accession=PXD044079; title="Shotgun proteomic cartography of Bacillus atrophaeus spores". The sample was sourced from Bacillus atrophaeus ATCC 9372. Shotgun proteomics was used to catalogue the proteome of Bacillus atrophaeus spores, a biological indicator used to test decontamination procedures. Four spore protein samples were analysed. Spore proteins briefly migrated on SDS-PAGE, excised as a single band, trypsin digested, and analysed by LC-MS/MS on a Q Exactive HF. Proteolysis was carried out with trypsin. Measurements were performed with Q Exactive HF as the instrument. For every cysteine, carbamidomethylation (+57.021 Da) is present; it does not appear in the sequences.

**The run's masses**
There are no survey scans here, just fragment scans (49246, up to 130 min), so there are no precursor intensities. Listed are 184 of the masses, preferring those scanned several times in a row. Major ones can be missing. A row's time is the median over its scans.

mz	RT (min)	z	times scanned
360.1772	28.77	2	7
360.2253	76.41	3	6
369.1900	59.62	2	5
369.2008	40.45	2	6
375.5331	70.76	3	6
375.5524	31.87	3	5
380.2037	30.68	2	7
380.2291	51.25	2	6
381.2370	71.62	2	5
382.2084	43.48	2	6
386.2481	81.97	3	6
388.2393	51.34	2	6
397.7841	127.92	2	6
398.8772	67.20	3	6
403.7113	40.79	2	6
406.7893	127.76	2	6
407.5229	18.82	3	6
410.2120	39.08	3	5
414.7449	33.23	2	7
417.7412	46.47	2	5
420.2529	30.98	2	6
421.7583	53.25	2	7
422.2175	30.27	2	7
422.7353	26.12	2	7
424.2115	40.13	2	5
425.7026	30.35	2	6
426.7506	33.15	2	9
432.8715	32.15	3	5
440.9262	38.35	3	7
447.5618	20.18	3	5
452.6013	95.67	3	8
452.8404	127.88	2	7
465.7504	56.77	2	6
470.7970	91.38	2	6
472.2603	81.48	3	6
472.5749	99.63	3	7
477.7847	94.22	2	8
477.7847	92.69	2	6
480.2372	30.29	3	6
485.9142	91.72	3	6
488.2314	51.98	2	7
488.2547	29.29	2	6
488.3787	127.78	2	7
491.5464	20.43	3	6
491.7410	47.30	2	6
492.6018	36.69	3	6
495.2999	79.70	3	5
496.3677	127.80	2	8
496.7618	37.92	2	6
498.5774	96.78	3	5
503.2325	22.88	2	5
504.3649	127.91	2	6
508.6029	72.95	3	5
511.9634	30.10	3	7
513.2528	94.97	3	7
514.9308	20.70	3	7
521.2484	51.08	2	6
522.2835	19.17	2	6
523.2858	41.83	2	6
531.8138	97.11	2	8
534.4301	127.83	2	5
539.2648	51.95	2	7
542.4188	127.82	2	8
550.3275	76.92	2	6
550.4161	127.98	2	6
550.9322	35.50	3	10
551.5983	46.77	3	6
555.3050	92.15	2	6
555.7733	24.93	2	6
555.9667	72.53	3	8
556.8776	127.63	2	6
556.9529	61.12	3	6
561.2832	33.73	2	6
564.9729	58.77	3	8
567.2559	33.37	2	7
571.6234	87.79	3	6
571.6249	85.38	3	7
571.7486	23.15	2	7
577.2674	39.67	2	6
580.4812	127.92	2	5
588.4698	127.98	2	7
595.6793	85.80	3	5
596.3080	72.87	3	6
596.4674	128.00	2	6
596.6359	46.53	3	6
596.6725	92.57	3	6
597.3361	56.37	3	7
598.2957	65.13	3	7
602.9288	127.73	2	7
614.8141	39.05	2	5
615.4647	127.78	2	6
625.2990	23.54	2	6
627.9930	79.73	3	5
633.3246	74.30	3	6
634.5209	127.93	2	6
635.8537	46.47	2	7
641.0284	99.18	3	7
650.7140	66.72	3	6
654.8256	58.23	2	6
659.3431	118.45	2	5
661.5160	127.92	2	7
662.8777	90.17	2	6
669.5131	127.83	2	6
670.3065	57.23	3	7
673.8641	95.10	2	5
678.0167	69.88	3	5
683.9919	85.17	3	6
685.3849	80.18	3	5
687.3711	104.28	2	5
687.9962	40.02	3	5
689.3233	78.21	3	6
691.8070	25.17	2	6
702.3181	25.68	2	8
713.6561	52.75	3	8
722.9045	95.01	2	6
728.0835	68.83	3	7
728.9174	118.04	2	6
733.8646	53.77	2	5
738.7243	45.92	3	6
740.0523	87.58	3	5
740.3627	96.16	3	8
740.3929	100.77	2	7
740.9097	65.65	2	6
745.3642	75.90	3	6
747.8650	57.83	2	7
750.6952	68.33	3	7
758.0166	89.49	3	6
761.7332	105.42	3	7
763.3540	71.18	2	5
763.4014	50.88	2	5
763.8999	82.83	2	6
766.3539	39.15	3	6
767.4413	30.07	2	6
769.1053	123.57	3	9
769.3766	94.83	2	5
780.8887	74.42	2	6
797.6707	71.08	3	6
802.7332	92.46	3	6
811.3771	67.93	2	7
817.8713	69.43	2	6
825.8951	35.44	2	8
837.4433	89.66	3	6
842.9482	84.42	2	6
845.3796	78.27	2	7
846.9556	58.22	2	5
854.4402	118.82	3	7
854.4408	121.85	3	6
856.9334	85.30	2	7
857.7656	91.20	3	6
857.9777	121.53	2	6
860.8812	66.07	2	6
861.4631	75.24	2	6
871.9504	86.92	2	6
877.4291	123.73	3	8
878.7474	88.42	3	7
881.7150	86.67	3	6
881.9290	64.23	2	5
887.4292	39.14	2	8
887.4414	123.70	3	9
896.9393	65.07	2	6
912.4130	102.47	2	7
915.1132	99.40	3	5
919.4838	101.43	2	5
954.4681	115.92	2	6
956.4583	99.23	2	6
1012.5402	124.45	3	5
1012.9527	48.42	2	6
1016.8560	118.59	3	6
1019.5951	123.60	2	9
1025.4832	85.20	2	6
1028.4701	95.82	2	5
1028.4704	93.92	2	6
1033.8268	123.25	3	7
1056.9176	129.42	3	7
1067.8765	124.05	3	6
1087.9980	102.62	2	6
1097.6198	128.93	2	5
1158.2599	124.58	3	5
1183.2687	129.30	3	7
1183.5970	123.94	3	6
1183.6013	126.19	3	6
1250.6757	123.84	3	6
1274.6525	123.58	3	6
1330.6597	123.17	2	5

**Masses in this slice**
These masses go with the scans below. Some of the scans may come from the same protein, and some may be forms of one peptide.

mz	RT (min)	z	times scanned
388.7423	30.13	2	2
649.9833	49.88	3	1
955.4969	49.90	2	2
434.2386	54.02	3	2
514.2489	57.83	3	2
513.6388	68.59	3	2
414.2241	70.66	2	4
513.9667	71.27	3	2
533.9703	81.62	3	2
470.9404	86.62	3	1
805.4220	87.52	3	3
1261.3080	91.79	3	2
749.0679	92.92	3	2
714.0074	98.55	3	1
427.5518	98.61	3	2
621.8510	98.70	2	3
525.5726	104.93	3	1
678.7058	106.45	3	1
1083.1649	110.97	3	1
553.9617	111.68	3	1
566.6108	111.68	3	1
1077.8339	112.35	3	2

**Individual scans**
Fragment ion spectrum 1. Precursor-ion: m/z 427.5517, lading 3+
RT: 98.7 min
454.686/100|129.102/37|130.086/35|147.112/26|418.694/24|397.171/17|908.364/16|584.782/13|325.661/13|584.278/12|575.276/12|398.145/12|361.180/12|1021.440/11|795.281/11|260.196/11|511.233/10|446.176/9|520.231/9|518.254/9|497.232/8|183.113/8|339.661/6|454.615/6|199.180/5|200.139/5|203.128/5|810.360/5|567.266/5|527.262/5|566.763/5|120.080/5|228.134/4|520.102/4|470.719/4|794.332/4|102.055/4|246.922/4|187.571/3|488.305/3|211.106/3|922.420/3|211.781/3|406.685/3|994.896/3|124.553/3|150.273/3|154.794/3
Best hit: LNIIGEDDIIK + a calcium ion in place of two protons (+37.947 Da) (site open) (0.90)
Protein: Ribonuclease J (rnj, A0ABM5LVU7)
Ion assignments:
147.112,y1
260.196,y2
488.305,y4
470.719,y8^2+
527.262,y9^2+
584.278,y10^2+
228.134,b2
908.364,b8
1021.440,b9
129.102,y1-H2O
130.086,y1-NH3
922.420,y8-H2O
518.254,y9-H2O^2+
575.276,y10-H2O^2+
211.106,b2-NH3
200.139,a2
584.782,y10^2+ isotope

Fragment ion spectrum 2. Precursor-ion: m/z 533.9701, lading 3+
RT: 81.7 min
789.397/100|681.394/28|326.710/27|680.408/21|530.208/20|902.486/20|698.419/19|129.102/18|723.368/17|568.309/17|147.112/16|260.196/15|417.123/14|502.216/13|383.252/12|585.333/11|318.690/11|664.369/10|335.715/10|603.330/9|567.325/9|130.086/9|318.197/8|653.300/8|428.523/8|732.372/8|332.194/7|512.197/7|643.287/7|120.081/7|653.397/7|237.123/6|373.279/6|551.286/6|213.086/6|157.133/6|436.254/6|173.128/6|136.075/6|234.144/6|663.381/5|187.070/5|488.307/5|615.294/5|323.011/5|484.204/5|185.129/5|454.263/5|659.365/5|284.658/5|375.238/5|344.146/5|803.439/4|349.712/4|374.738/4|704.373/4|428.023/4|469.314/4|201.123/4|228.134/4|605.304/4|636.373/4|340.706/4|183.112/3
Against scan 1, this peptide measures about 319.26 Da heavier. The peaks in common include scan 1's y1, y2 and y4.
Best hit: QTKLNIIGEDDIIK (0.99)
Protein: Ribonuclease J (rnj, A0ABM5LVU7)
Ion assignments:
147.112,y1
260.196,y2
373.279,y3
488.307,y4
603.330,y5
732.372,y6
789.397,y7
902.486,y8
585.333,b5
698.419,b6
349.712,b6^2+
129.102,y1-H2O
130.086,y1-NH3
213.086,b2-NH3
454.263,b4-NH3
567.325,b5-H2O
568.309,b5-NH3
284.658,b5-NH3^2+
680.408,b6-H2O
681.394,b6-NH3
340.706,b6-H2O^2+
605.304,b11-H2O^2+
187.070,int(GE)
228.134,int(LN)
344.146,int(DDI)
417.123,int(GEDD)
469.314,int(KLNI)

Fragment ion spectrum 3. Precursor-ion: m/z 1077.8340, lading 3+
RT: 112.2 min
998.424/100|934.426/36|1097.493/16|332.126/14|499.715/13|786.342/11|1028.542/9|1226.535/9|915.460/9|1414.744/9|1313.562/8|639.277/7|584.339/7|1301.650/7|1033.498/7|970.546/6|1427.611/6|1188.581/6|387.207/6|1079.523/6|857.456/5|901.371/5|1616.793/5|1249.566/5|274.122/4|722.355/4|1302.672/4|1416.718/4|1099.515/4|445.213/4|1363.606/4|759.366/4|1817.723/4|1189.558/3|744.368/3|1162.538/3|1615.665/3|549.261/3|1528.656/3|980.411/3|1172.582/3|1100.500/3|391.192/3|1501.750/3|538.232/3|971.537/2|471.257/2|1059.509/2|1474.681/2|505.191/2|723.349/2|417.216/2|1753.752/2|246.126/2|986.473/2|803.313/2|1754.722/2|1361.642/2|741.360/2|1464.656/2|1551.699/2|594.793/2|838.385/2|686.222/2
Best hit: MAEIGKEGVLCLLSDSTNSEVPDFTM[Oxidation]SER (0.99)
Protein: Ribonuclease J (rnj, A0ABM5LVU7)
Ion assignments:
391.192,y3
538.232,y4
639.277,y5
786.342,y6
901.371,y7
998.424,y8
499.715,y8^2+
1097.493,y9
1226.535,y10
1313.562,y11
1427.611,y12
1528.656,y13
1615.665,y14
1817.723,y16
332.126,b3
445.213,b4
759.366,b7
915.460,b9
1028.542,b10
1188.581,b11
594.793,b11^2+
1301.650,b12
1414.744,b13
1616.793,b15
1464.656,b27^2+
934.426,y8-CH4SO
980.411,y8-H2O
1033.498,y9-CH4SO
1162.538,y10-CH4SO
1249.566,y11-CH4SO
1363.606,y12-CH4SO
1551.699,y14-CH4SO
1753.752,y16-CH4SO
741.360,b7-H2O
417.216,a4
246.126,int(LC-CO)
274.122,int(LC)
387.207,int(LCL)

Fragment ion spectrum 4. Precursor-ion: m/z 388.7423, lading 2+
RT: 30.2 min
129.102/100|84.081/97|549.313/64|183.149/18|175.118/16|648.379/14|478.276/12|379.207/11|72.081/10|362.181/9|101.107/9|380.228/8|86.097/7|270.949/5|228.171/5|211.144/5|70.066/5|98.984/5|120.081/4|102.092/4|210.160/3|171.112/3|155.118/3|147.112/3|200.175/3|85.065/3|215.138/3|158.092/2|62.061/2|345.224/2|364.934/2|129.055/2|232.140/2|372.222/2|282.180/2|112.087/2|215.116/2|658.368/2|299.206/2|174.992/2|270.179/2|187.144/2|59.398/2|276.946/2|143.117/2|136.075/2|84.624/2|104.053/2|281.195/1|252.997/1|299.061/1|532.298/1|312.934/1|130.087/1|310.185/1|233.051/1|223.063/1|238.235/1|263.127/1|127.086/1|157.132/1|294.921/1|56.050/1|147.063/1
Best hit: KVAVFGR (0.99)
Protein: Ribonuclease J (rnj, A0ABM5LVU7)
Ion assignments:
175.118,y1
232.140,y2
379.207,y3
478.276,y4
549.313,y5
648.379,y6
228.171,b2
299.206,b3
158.092,y1-NH3
215.116,y2-NH3
362.181,y3-NH3
210.160,b2-H2O
211.144,b2-NH3
281.195,b3-H2O
282.180,b3-NH3
101.107,a1
200.175,a2
380.228,precursor-NH3^2+
270.179,int(VAV)
72.081,immonium V
84.081,immonium K-NH3
112.087,immonium R-NH3
120.081,immonium F

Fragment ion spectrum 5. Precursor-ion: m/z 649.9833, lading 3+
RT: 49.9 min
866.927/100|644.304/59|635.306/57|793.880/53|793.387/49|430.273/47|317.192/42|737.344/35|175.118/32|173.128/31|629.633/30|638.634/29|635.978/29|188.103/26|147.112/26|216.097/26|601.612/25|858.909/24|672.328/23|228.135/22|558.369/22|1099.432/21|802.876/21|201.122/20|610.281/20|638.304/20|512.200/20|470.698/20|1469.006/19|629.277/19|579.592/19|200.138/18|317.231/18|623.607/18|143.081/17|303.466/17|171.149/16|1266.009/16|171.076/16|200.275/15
Best hit: NTFIEHNEINRIPANK and a calcium ion in place of two protons (+37.947 Da), position not fixed by the fragments (0.40)
Protein: Ribonuclease J (rnj, A0ABM5LVU7), if the peptide is right
Ion assignments:
147.112,y1
672.328,y11^2+
793.387,y13^2+
866.927,y14^2+
216.097,b2
512.200,b8^2+
188.103,a2
644.304,precursor-NH3^3+

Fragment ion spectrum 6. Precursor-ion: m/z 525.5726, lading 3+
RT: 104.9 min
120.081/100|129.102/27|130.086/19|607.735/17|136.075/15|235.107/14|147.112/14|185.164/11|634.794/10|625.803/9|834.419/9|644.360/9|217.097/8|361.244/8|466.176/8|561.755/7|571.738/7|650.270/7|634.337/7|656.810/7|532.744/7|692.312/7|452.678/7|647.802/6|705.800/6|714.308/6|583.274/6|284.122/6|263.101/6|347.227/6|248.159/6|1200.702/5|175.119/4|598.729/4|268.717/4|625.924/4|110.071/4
Best hit: FDFTPVGEPADLTK plus a calcium ion in place of two protons (+37.947 Da), site not determined (0.90)
Protein: Ribonuclease J (rnj, A0ABM5LVU7)
Ion assignments:
147.112,y1
248.159,y2
361.244,y3
644.360,y6
532.744,y10^2+
583.274,y11^2+
656.810,y12^2+
714.308,y13^2+
263.101,b2
129.102,y1-H2O
130.086,y1-NH3
647.802,y12-H2O^2+
705.800,y13-NH3^2+
235.107,a2
284.122,int(PAD)
120.081,immonium F

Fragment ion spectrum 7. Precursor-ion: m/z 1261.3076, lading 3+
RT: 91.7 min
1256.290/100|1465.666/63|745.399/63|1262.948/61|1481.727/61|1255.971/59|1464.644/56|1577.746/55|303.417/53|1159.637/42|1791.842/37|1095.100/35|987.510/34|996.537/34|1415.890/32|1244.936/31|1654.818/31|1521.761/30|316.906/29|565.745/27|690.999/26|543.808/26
Best hit: NTFIEHNEINRIPANKVTILCTGSQGEPMAALSR (0.60)
Protein: Ribonuclease J (rnj, A0ABM5LVU7), if the peptide is right
Ion assignments:
745.399,y7
1464.644,y14
1577.746,y15
1791.842,y17
1481.727,b12
1159.637,b20^2+
987.510,b17-NH3^2+

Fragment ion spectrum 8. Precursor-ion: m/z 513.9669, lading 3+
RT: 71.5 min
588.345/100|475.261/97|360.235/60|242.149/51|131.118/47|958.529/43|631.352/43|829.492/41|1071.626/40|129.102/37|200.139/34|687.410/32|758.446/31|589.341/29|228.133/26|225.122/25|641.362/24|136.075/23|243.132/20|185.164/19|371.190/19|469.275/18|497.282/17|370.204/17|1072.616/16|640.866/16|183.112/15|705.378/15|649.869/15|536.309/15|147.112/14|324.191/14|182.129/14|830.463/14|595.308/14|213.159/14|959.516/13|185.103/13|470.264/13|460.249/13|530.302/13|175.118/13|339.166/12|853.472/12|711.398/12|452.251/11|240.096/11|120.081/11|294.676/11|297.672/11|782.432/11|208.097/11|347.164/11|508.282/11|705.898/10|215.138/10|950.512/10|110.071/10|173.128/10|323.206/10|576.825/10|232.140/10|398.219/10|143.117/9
Best hit: LQQVIEAAVLN[Deamidated]GRK (0.99)
Protein: Ribonuclease J (rnj, A0ABM5LVU7)
Ion assignments:
147.112,y1
360.235,y3
475.261,y4
588.345,y5
294.676,y5^2+
687.410,y6
758.446,y7
829.492,y8
958.529,y9
1071.626,y10
536.309,y10^2+
649.869,y12^2+
242.149,b2
370.204,b3
469.275,b4
711.398,b6
782.432,b7
853.472,b8
129.102,y1-H2O
640.866,y12-H2O^2+
641.362,y12-NH3^2+
705.378,y13-NH3^2+
225.122,b2-NH3
452.251,b4-NH3
508.282,precursor-NH3^3+
185.164,int(VI-CO)
200.139,int(QV-CO)
213.159,int(VI)
215.138,int(IE-CO)
228.133,int(QV)
243.132,int(IE)
371.190,int(EAAV)

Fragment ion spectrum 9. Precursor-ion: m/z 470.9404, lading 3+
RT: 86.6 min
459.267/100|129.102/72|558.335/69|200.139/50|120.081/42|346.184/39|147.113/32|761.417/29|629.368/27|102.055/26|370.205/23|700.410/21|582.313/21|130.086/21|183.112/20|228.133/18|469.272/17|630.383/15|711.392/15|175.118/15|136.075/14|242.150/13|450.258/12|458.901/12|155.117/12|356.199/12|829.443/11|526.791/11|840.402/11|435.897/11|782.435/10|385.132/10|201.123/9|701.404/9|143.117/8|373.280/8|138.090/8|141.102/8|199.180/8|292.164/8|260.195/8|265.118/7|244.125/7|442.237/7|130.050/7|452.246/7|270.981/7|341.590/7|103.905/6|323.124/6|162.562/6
Relative to scan 8, this peptide measures about 129.08 Da lighter. The peaks in common include scan 8's b2, b3, b4, b6 and b7. Shifted by that mass: that scan's y4 to 346.184 (y3 here), y5 to 459.267 (y4 here), y6 to 558.335 (y5 here), y7 to 629.368 (y6 here), y8 to 700.410 (y7 here).
Best hit: LQQVIEAAVLNGR (0.99)
Protein: Ribonuclease J (rnj, A0ABM5LVU7)
Ion assignments:
175.118,y1
346.184,y3
459.267,y4
558.335,y5
629.368,y6
700.410,y7
829.443,y8
242.150,b2
370.205,b3
469.272,b4
711.392,b6
782.435,b7
442.237,y4-NH3
452.246,b4-NH3
102.055,immonium E

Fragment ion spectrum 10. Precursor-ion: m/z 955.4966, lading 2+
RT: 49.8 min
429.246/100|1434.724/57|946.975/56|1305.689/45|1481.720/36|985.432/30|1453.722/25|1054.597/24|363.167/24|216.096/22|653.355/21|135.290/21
Best hit: NTFIEHNEINRIPANK (0.90)
Protein: Ribonuclease J (rnj, A0ABM5LVU7)
Ion assignments:
429.246,y4
1054.597,y9
1305.689,y11
653.355,y11^2+
1434.724,y12
216.096,b2
363.167,b3
985.432,b8
1481.720,b12
946.975,precursor-NH3^2+

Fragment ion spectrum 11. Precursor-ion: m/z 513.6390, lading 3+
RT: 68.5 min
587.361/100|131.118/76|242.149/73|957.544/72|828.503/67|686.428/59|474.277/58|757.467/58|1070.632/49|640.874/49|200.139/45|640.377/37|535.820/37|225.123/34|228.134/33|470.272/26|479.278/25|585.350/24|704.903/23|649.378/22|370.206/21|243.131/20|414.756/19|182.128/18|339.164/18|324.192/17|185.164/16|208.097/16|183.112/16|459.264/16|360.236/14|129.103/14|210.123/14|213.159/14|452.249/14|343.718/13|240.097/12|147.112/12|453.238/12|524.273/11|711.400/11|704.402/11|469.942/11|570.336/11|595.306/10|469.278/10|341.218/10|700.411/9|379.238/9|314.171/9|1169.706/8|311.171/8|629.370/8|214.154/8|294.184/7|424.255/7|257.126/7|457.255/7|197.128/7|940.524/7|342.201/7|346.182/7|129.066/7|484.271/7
Relative to scan 8, this peptide measures about 0.98 Da lighter. Shared peaks include that scan's b2, b3, b4, b6, y1 and y3. Shifted by that mass, divided by the ion's charge: that scan's y4 to 474.277, y5 to 587.361, y5^2+ to 294.184, y6 to 686.428, y7 to 757.467.
Best hit: LQQVIEAAVLNGRK (0.99)
Protein: Ribonuclease J (rnj, A0ABM5LVU7)
Ion assignments:
147.112,y1
360.236,y3
474.277,y4
587.361,y5
294.184,y5^2+
686.428,y6
343.718,y6^2+
757.467,y7
379.238,y7^2+
828.503,y8
414.756,y8^2+
957.544,y9
479.278,y9^2+
1070.632,y10
535.820,y10^2+
1169.706,y11
585.350,y11^2+
649.378,y12^2+
242.149,b2
370.206,b3
469.278,b4
711.400,b6
129.103,y1-H2O
457.255,y4-NH3
570.336,y5-NH3
940.524,y9-NH3
470.272,y9-H2O^2+
640.377,y12-H2O^2+
640.874,y12-NH3^2+
704.402,y13-H2O^2+
704.903,y13-NH3^2+
225.123,b2-NH3
452.249,b4-NH3
214.154,a2
185.164,int(VI-CO)
200.139,int(QV-CO)
213.159,int(VI)
228.134,int(QV)
243.131,int(IE)
257.126,int(QQ)
314.171,int(IEA)
324.192,int(VIE-H2O)
341.218,int(QVI)
342.201,int(VIE)

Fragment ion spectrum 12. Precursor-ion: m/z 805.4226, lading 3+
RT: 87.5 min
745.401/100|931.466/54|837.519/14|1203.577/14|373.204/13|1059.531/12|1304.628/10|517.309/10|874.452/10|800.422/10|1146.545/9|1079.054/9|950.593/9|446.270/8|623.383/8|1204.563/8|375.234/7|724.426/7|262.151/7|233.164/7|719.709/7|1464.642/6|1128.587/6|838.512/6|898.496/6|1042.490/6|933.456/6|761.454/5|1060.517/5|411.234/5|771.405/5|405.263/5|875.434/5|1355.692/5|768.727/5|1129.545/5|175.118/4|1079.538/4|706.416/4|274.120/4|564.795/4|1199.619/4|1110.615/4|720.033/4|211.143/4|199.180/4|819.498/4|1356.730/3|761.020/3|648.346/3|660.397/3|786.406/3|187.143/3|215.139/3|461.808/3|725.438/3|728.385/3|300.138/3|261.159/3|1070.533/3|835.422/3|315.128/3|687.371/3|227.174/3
Best hit: IPANKVTILCTGSQGEPMAALSR (0.99)
Protein: Ribonuclease J (rnj, A0ABM5LVU7)
Ion assignments:
175.118,y1
262.151,y2
375.234,y3
446.270,y4
517.309,y5
648.346,y6
745.401,y7
373.204,y7^2+
874.452,y8
931.466,y9
1059.531,y10
1146.545,y11
1203.577,y12
1304.628,y13
1464.642,y14
211.143,b2
623.383,b6
724.426,b7
837.519,b8
950.593,b9
1110.615,b10
835.422,b16^2+
728.385,y7-NH3
1042.490,y10-NH3
1129.545,y11-NH3
706.416,b7-H2O
819.498,b8-H2O
875.434,b17-NH3^2+
187.143,int(TI-CO)
199.180,int(IL-CO)
215.139,int(TI)
227.174,int(IL)
274.120,int(LC)
300.138,int(PMA)
315.128,int(QGE)
411.234,int(PANK)

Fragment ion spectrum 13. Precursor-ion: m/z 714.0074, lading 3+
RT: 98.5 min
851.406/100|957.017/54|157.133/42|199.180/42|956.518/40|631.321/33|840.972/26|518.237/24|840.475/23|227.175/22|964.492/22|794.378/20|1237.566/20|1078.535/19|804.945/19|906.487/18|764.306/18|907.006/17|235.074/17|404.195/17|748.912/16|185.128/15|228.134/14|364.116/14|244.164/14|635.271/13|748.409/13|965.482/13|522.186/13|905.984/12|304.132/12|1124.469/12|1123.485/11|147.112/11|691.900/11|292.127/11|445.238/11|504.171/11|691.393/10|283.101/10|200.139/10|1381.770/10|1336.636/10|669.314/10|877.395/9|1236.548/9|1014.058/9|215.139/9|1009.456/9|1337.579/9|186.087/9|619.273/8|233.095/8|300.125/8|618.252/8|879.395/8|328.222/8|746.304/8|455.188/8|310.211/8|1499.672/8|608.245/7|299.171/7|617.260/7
Best hit: SM[Oxidation]ESAIEIGQNLGYINCPK (0.99)
Protein: Ribonuclease J (rnj, A0ABM5LVU7)
Ion assignments:
147.112,y1
244.164,y2
404.195,y3
518.237,y4
631.321,y5
794.378,y6
851.406,y7
964.492,y8
1078.535,y9
235.074,b2
364.116,b3
522.186,b5
635.271,b6
764.306,b7
877.395,b8
504.171,b5-H2O
617.260,b6-H2O
746.304,b7-H2O
299.171,int(IGQ)

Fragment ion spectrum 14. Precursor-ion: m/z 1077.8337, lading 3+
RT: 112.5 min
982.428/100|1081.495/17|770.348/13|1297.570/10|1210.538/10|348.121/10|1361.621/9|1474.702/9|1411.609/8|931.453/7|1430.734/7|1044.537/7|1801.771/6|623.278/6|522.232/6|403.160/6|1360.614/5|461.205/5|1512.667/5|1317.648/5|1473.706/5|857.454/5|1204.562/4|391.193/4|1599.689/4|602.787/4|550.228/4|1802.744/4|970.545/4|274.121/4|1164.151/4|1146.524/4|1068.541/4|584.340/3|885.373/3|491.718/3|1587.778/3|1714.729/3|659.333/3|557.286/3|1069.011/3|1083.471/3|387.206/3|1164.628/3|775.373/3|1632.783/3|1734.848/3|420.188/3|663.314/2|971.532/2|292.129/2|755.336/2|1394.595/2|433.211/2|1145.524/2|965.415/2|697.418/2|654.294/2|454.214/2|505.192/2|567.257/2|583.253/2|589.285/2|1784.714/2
Best hit: M[Oxidation]AEIGKEGVLCLLSDSTNSEVPDFTMSER (0.99)
Protein: Ribonuclease J (rnj, A0ABM5LVU7)
Ion assignments:
391.193,y3
522.232,y4
623.278,y5
770.348,y6
885.373,y7
982.428,y8
491.718,y8^2+
1081.495,y9
1210.538,y10
1297.570,y11
1411.609,y12
1512.667,y13
1599.689,y14
1714.729,y15
348.121,b3
461.205,b4
931.453,b9
1044.537,b10
1204.562,b11
602.787,b11^2+
1317.648,b12
659.333,b12^2+
1430.734,b13
1632.783,b15
1394.595,y12-NH3
1784.714,y16-NH3
433.211,a4
274.121,int(LC)
387.206,int(LCL)
Probable second peptide in the scan: QYQFILSQYNLTAECFK [z=2] - b2 292.129, b3 420.188, y3 454.214, b4 567.257, y4 583.253, y5 654.294, y6 755.336, y9 1145.524, y11 1360.614, y12 1473.706

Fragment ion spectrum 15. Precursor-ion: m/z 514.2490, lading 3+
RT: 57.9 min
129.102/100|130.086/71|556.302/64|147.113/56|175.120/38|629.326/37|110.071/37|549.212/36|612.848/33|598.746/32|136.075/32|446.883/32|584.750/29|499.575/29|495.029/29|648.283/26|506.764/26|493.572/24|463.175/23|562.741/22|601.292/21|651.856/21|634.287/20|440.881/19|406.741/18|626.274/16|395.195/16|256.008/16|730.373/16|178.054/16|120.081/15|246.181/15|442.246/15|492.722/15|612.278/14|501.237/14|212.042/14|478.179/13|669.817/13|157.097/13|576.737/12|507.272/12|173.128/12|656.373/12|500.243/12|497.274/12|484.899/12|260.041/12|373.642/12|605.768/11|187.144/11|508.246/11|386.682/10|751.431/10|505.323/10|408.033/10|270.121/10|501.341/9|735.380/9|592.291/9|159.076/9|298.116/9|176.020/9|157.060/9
Best hit: TTHSIPDSYGVVVK and a calcium ion in place of two protons (+37.947 Da), position not fixed by the fragments (0.90)
Protein: Ribonuclease J (rnj, A0ABM5LVU7)
Ion assignments:
147.113,y1
246.181,y2
173.128,y3^2+
501.341,y5
751.431,y7
501.237,y9^2+
601.292,y11^2+
669.817,y12^2+
446.883,y12^3+
549.212,b10^2+
598.746,b11^2+
648.283,b12^2+
129.102,y1-H2O
130.086,y1-NH3
492.722,y9-NH3^2+
592.291,y11-H2O^2+
508.246,precursor-H2O^3+
110.071,immonium H
136.075,immonium Y

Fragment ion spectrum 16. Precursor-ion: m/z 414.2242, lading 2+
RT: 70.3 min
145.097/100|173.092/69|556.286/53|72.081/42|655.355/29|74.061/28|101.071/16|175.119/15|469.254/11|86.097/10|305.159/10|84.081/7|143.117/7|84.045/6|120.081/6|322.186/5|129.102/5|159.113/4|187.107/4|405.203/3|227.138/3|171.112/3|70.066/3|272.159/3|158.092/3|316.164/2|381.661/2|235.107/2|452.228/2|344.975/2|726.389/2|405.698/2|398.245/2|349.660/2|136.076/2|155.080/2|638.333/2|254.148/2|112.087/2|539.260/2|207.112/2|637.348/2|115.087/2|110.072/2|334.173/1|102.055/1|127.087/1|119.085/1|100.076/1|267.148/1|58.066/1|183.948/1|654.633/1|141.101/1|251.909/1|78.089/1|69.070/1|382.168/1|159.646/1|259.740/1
Best hit: TAVSFFR (0.99)
Protein: Ribonuclease J (rnj, A0ABM5LVU7)
Ion assignments:
175.119,y1
322.186,y2
469.254,y3
556.286,y4
655.355,y5
726.389,y6
173.092,b2
272.159,b3
158.092,y1-NH3
305.159,y2-NH3
452.228,y3-NH3
539.260,y4-NH3
637.348,y5-H2O
638.333,y5-NH3
155.080,b2-H2O
254.148,b3-H2O
74.061,a1
145.097,a2
143.117,int(AV-CO)
159.113,int(VS-CO)
171.112,int(AV)
187.107,int(VS)
207.112,int(SF-CO)
235.107,int(SF)
316.164,int(VSF-H2O)
334.173,int(VSF)
72.081,immonium V
112.087,immonium R-NH3
120.081,immonium F

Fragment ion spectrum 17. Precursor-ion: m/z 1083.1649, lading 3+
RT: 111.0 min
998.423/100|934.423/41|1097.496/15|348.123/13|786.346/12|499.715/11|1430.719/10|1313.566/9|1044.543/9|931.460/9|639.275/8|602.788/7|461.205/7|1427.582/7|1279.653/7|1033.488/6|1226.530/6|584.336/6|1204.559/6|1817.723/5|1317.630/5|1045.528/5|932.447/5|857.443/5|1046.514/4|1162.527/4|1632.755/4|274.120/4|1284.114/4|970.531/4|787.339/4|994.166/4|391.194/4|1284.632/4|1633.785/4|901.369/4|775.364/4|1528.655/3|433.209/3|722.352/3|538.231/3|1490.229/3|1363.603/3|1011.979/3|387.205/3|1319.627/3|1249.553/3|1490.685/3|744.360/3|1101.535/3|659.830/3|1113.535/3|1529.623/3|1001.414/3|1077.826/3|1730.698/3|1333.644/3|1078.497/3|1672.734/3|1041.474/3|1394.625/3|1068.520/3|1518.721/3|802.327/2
Relative to scan 3, the neutral mass is about 15.99 Da heavier. The peaks in common include scan 3's y8, y8^2+, y9, y10, y11, y12, y13 and y16. Moved by the same mass: scan 3's b3 to 348.123, b4 to 461.205, b7 to 775.364, b9 to 931.460, b10 to 1044.543.
Best hit: M[Oxidation]AEIGKEGVLCLLSDSTNSEVPDFTM[Oxidation]SER (0.99)
Protein: Ribonuclease J (rnj, A0ABM5LVU7)
Ion assignments:
391.194,y3
538.231,y4
639.275,y5
786.346,y6
901.369,y7
998.423,y8
499.715,y8^2+
1097.496,y9
1226.530,y10
1313.566,y11
1427.582,y12
1528.655,y13
1730.698,y15
1817.723,y16
348.123,b3
461.205,b4
775.364,b7
931.460,b9
1044.543,b10
1204.559,b11
602.788,b11^2+
1317.630,b12
1430.719,b13
934.423,y8-CH4SO
1033.488,y9-CH4SO
1162.527,y10-CH4SO
1363.603,y12-CH4SO
433.209,a4
274.120,int(LC)
387.205,int(LCL)

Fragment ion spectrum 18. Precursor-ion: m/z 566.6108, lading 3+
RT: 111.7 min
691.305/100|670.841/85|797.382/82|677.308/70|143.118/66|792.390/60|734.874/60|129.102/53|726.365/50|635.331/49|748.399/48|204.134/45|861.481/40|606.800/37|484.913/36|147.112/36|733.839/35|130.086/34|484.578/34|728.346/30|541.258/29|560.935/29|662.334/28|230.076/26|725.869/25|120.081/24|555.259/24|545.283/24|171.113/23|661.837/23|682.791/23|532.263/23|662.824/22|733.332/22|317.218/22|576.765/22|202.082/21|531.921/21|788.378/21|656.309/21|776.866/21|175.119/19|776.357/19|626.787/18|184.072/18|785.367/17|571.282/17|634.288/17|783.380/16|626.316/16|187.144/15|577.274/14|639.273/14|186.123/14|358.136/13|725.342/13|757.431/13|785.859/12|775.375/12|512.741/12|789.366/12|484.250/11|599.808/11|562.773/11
Best hit: NDQAAVFALGGLGEIGK with a calcium ion in place of two protons (+37.947 Da) (unlocalised) (0.90)
Protein: Ribonuclease J (rnj, A0ABM5LVU7)
Ion assignments:
147.112,y1
204.134,y2
317.218,y3
599.808,y12^2+
635.331,y13^2+
670.841,y14^2+
734.874,y15^2+
792.390,y16^2+
230.076,b2
358.136,b3
129.102,y1-H2O
130.086,y1-NH3
186.123,y2-H2O
626.316,y13-H2O^2+
661.837,y14-H2O^2+
662.334,y14-NH3^2+
725.869,y15-H2O^2+
726.365,y15-NH3^2+
783.380,y16-H2O^2+
202.082,a2
560.935,precursor-NH3^3+
120.081,immonium F

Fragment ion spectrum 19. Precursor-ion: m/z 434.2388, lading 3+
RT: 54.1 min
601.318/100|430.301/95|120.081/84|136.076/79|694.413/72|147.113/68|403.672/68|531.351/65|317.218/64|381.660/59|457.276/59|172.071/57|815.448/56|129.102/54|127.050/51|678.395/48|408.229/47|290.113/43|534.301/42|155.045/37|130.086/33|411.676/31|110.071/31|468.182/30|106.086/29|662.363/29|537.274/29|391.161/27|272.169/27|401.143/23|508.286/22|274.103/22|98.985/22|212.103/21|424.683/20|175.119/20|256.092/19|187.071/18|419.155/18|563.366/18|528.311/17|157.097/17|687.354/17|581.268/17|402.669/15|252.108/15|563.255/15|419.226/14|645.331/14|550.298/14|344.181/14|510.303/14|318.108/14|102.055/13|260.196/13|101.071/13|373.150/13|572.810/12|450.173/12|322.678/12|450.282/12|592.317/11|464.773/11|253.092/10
Best hit: VGESIHDIFRK (0.99)
Protein: Ribonuclease J (rnj, A0ABM5LVU7)
Ion assignments:
147.113,y1
450.282,y3
563.366,y4
678.395,y5
815.448,y6
408.229,y6^2+
464.773,y7^2+
508.286,y8^2+
572.810,y9^2+
601.318,y10^2+
157.097,b2
130.086,y1-NH3
592.317,y10-H2O^2+
129.102,a2
256.092,int(GES-H2O)
274.103,int(GES)
102.055,immonium E
110.071,immonium H
120.081,immonium F
Probable second peptide in the scan: GNYTLGIK [z=2] - b2 172.071, y2 260.196, y3 317.218, y4 430.301, y5 531.351, y6 694.413

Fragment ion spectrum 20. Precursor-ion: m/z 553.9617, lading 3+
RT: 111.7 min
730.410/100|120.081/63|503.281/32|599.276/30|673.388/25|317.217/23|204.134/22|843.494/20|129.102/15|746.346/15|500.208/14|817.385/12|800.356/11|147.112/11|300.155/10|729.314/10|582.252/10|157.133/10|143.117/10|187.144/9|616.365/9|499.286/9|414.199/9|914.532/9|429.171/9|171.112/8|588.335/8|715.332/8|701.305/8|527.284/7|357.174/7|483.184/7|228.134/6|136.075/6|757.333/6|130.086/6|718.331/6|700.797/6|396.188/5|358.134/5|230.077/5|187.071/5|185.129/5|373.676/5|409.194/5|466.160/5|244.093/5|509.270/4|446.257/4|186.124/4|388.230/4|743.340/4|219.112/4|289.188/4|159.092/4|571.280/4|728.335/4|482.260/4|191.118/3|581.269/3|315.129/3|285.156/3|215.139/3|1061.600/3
Relative to scan 18, this peptide measures about 37.95 Da lighter. The peaks in common include that scan's b2, b3, y1, y2 and y3.
Best hit: NDQAAVFALGGLGEIGK (0.99)
Protein: Ribonuclease J (rnj, A0ABM5LVU7)
Ion assignments:
147.112,y1
204.134,y2
317.217,y3
446.257,y4
503.281,y5
616.365,y6
673.388,y7
730.410,y8
843.494,y9
914.532,y10
1061.600,y11
230.077,b2
358.134,b3
429.171,b4
500.208,b5
599.276,b6
746.346,b7
817.385,b8
129.102,y1-H2O
130.086,y1-NH3
186.124,y2-H2O
483.184,b5-NH3
581.269,b6-H2O
582.252,b6-NH3
728.335,b7-H2O
729.314,b7-NH3
800.356,b8-NH3
571.280,a6
143.117,int(AV-CO)
157.133,int(AL-CO)
171.112,int(AV)
185.129,int(AL)
187.071,int(GE)
191.118,int(FA-CO)
219.112,int(FA)
228.134,int(LGG)
244.093,int(DQ)
285.156,int(GGLG)
300.155,int(LGE)
315.129,int(DQA)
357.174,int(GLGE)
120.081,immonium F

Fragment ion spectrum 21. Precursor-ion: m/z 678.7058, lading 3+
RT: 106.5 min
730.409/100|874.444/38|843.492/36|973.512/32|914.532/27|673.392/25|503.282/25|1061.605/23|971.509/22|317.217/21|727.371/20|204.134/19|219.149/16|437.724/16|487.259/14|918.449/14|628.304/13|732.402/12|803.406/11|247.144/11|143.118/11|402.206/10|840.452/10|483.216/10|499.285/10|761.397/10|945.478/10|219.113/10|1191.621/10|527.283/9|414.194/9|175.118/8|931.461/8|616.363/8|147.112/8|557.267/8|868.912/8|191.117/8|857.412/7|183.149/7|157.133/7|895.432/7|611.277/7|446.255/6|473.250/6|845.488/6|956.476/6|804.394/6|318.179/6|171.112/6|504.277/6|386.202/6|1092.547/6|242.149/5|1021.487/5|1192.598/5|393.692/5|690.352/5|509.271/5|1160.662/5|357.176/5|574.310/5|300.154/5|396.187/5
Against scan 20, this peptide measures about 374.23 Da heavier. Recurring here: scan 20's y4, y5, y6, y7, y8, y9, y10 and y11. Moved by the same mass: scan 20's b4 to 803.406 (b7 here), b5 to 874.444 (b8 here), b6 to 973.512 (b9 here), b8 to 1191.621 (b11 here).
Best hit: FVKNDQAAVFALGGLGEIGK (0.99)
Protein: Ribonuclease J (rnj, A0ABM5LVU7)
Ion assignments:
147.112,y1
204.134,y2
317.217,y3
446.255,y4
503.282,y5
616.363,y6
673.392,y7
730.409,y8
843.492,y9
914.532,y10
1061.605,y11
1160.662,y12
247.144,b2
803.406,b7
402.206,b7^2+
874.444,b8
437.724,b8^2+
973.512,b9
487.259,b9^2+
1191.621,b11
393.692,b7-NH3^2+
857.412,b8-NH3
956.476,b9-NH3
219.149,a2
143.118,int(AV-CO)
171.112,int(AV)
191.117,int(FA-CO)
219.113,int(FA)
242.149,int(AAV)
300.154,int(LGE)
318.179,int(AVF)
357.176,int(GLGE)

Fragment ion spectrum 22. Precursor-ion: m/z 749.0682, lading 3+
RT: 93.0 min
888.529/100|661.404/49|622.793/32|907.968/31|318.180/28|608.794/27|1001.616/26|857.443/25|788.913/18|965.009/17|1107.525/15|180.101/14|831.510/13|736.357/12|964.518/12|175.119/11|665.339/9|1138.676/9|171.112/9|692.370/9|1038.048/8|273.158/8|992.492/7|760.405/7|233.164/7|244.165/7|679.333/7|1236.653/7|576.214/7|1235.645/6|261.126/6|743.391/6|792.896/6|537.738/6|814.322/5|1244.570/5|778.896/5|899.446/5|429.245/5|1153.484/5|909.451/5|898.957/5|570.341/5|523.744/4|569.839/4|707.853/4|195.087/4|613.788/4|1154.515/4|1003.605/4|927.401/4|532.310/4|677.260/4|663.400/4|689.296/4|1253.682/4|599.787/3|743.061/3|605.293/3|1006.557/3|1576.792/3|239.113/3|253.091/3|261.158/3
Best hit: GLFITHGHEDHIGGIPYLLR (0.99)
Protein: Ribonuclease J (rnj, A0ABM5LVU7)
Ion assignments:
175.119,y1
661.404,y5
831.510,y7
888.529,y8
1001.616,y9
1138.676,y10
569.839,y10^2+
1253.682,y11
760.405,y13^2+
1576.792,y14
788.913,y14^2+
857.443,y15^2+
907.968,y16^2+
964.518,y17^2+
1038.048,y18^2+
171.112,b2
318.180,b3
532.310,b5
992.492,b9
1107.525,b10
1244.570,b11
622.793,b11^2+
679.333,b12^2+
707.853,b13^2+
736.357,b14^2+
792.896,b15^2+
1236.653,y11-NH3
898.957,y16-H2O^2+
899.446,y16-NH3^2+
613.788,b11-H2O^2+
743.061,precursor-H2O^3+
743.391,precursor-NH3^3+
195.087,int(HG)
233.164,int(LF-CO)
239.113,int(TH)
253.091,int(DH)
261.126,int(PY)
261.158,int(LF)
570.341,y10^2+ isotope

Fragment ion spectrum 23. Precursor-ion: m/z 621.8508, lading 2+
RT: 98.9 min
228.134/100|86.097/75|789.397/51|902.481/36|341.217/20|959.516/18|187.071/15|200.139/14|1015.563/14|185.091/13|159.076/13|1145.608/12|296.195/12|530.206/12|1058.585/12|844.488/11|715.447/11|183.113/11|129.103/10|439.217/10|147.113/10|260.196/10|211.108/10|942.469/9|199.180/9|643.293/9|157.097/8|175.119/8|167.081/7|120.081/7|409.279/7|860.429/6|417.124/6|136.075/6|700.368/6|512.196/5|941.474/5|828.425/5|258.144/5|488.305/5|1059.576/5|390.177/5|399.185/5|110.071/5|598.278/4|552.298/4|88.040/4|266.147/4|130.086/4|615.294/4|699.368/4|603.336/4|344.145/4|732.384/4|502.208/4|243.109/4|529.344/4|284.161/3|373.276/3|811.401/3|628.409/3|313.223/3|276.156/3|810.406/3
Compared with scan 1, this peptide measures about 37.95 Da lighter. The peaks in common include scan 1's b2, y1, y2 and y4.
Best hit: LNIIGEDDIIK (0.99)
Protein: Ribonuclease J (rnj, A0ABM5LVU7)
Ion assignments:
147.113,y1
260.196,y2
373.276,y3
488.305,y4
603.336,y5
789.397,y7
902.481,y8
1015.563,y9
228.134,b2
341.217,b3
129.103,y1-H2O
130.086,y1-NH3
211.108,b2-NH3
200.139,a2
313.223,a3
344.145,int(DDI)
417.124,int(GEDD)
86.097,immonium L/I
88.040,immonium D
Probable second peptide in the scan: DALNQFLYEK [z=2] - b2 187.071, y2 276.156, y3 439.217, y4 552.298, y5 699.368, y7 941.474

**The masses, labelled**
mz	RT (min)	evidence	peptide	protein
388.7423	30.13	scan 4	KVAVFGR	rnj
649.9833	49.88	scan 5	NTFIEHNEINRIPANK with a calcium ion in place of two protons (+37.947 Da) (unlocalised) (only a guess)	rnj, if the peptide is right
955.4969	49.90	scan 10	NTFIEHNEINRIPANK	rnj
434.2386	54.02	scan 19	VGESIHDIFRK	rnj
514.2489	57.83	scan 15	TTHSIPDSYGVVVK plus a calcium ion in place of two protons (+37.947 Da), site not determined	rnj
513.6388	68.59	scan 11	LQQVIEAAVLNGRK	rnj
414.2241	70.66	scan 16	TAVSFFR	rnj
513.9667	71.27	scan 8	LQQVIEAAVLN[Deamidated]GRK	rnj
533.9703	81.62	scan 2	QTKLNIIGEDDIIK	rnj
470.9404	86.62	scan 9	LQQVIEAAVLNGR	rnj
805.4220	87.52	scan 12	IPANKVTILCTGSQGEPMAALSR	rnj
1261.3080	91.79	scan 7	NTFIEHNEINRIPANKVTILCTGSQGEPMAALSR (uncertain)	rnj, if the peptide is right
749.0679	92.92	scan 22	GLFITHGHEDHIGGIPYLLR	rnj
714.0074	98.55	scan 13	SM[Oxidation]ESAIEIGQNLGYINCPK	rnj
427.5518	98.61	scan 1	LNIIGEDDIIK and a calcium ion in place of two protons (+37.947 Da), position not fixed by the fragments	rnj
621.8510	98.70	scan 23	LNIIGEDDIIK	rnj
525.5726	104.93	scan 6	FDFTPVGEPADLTK with a calcium ion in place of two protons (+37.947 Da) (unlocalised)	rnj
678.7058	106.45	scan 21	FVKNDQAAVFALGGLGEIGK	rnj
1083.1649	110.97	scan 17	M[Oxidation]AEIGKEGVLCLLSDSTNSEVPDFTM[Oxidation]SER	rnj
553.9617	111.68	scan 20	NDQAAVFALGGLGEIGK	rnj
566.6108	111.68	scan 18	NDQAAVFALGGLGEIGK, carrying a calcium ion in place of two protons (+37.947 Da) at an undetermined site	rnj
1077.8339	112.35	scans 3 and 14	MAEIGKEGVLCLLSDSTNSEVPDFTM[Oxidation]SER	rnj

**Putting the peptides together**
- Scans 1, 2, 3, 4, 6, 8, 9, 10, 11, 12, 13, 14, 15, 16, 17, 18, 19, 20, 21, 22 and 23: 16 peptides of Ribonuclease J (rnj, A0ABM5LVU7). These scans cover residues 3-22, 69-88, 116-129, 133-153, 167-209, 211-221 and 238-310 of its 555 residues. Scans 5 and 7 may belong here too.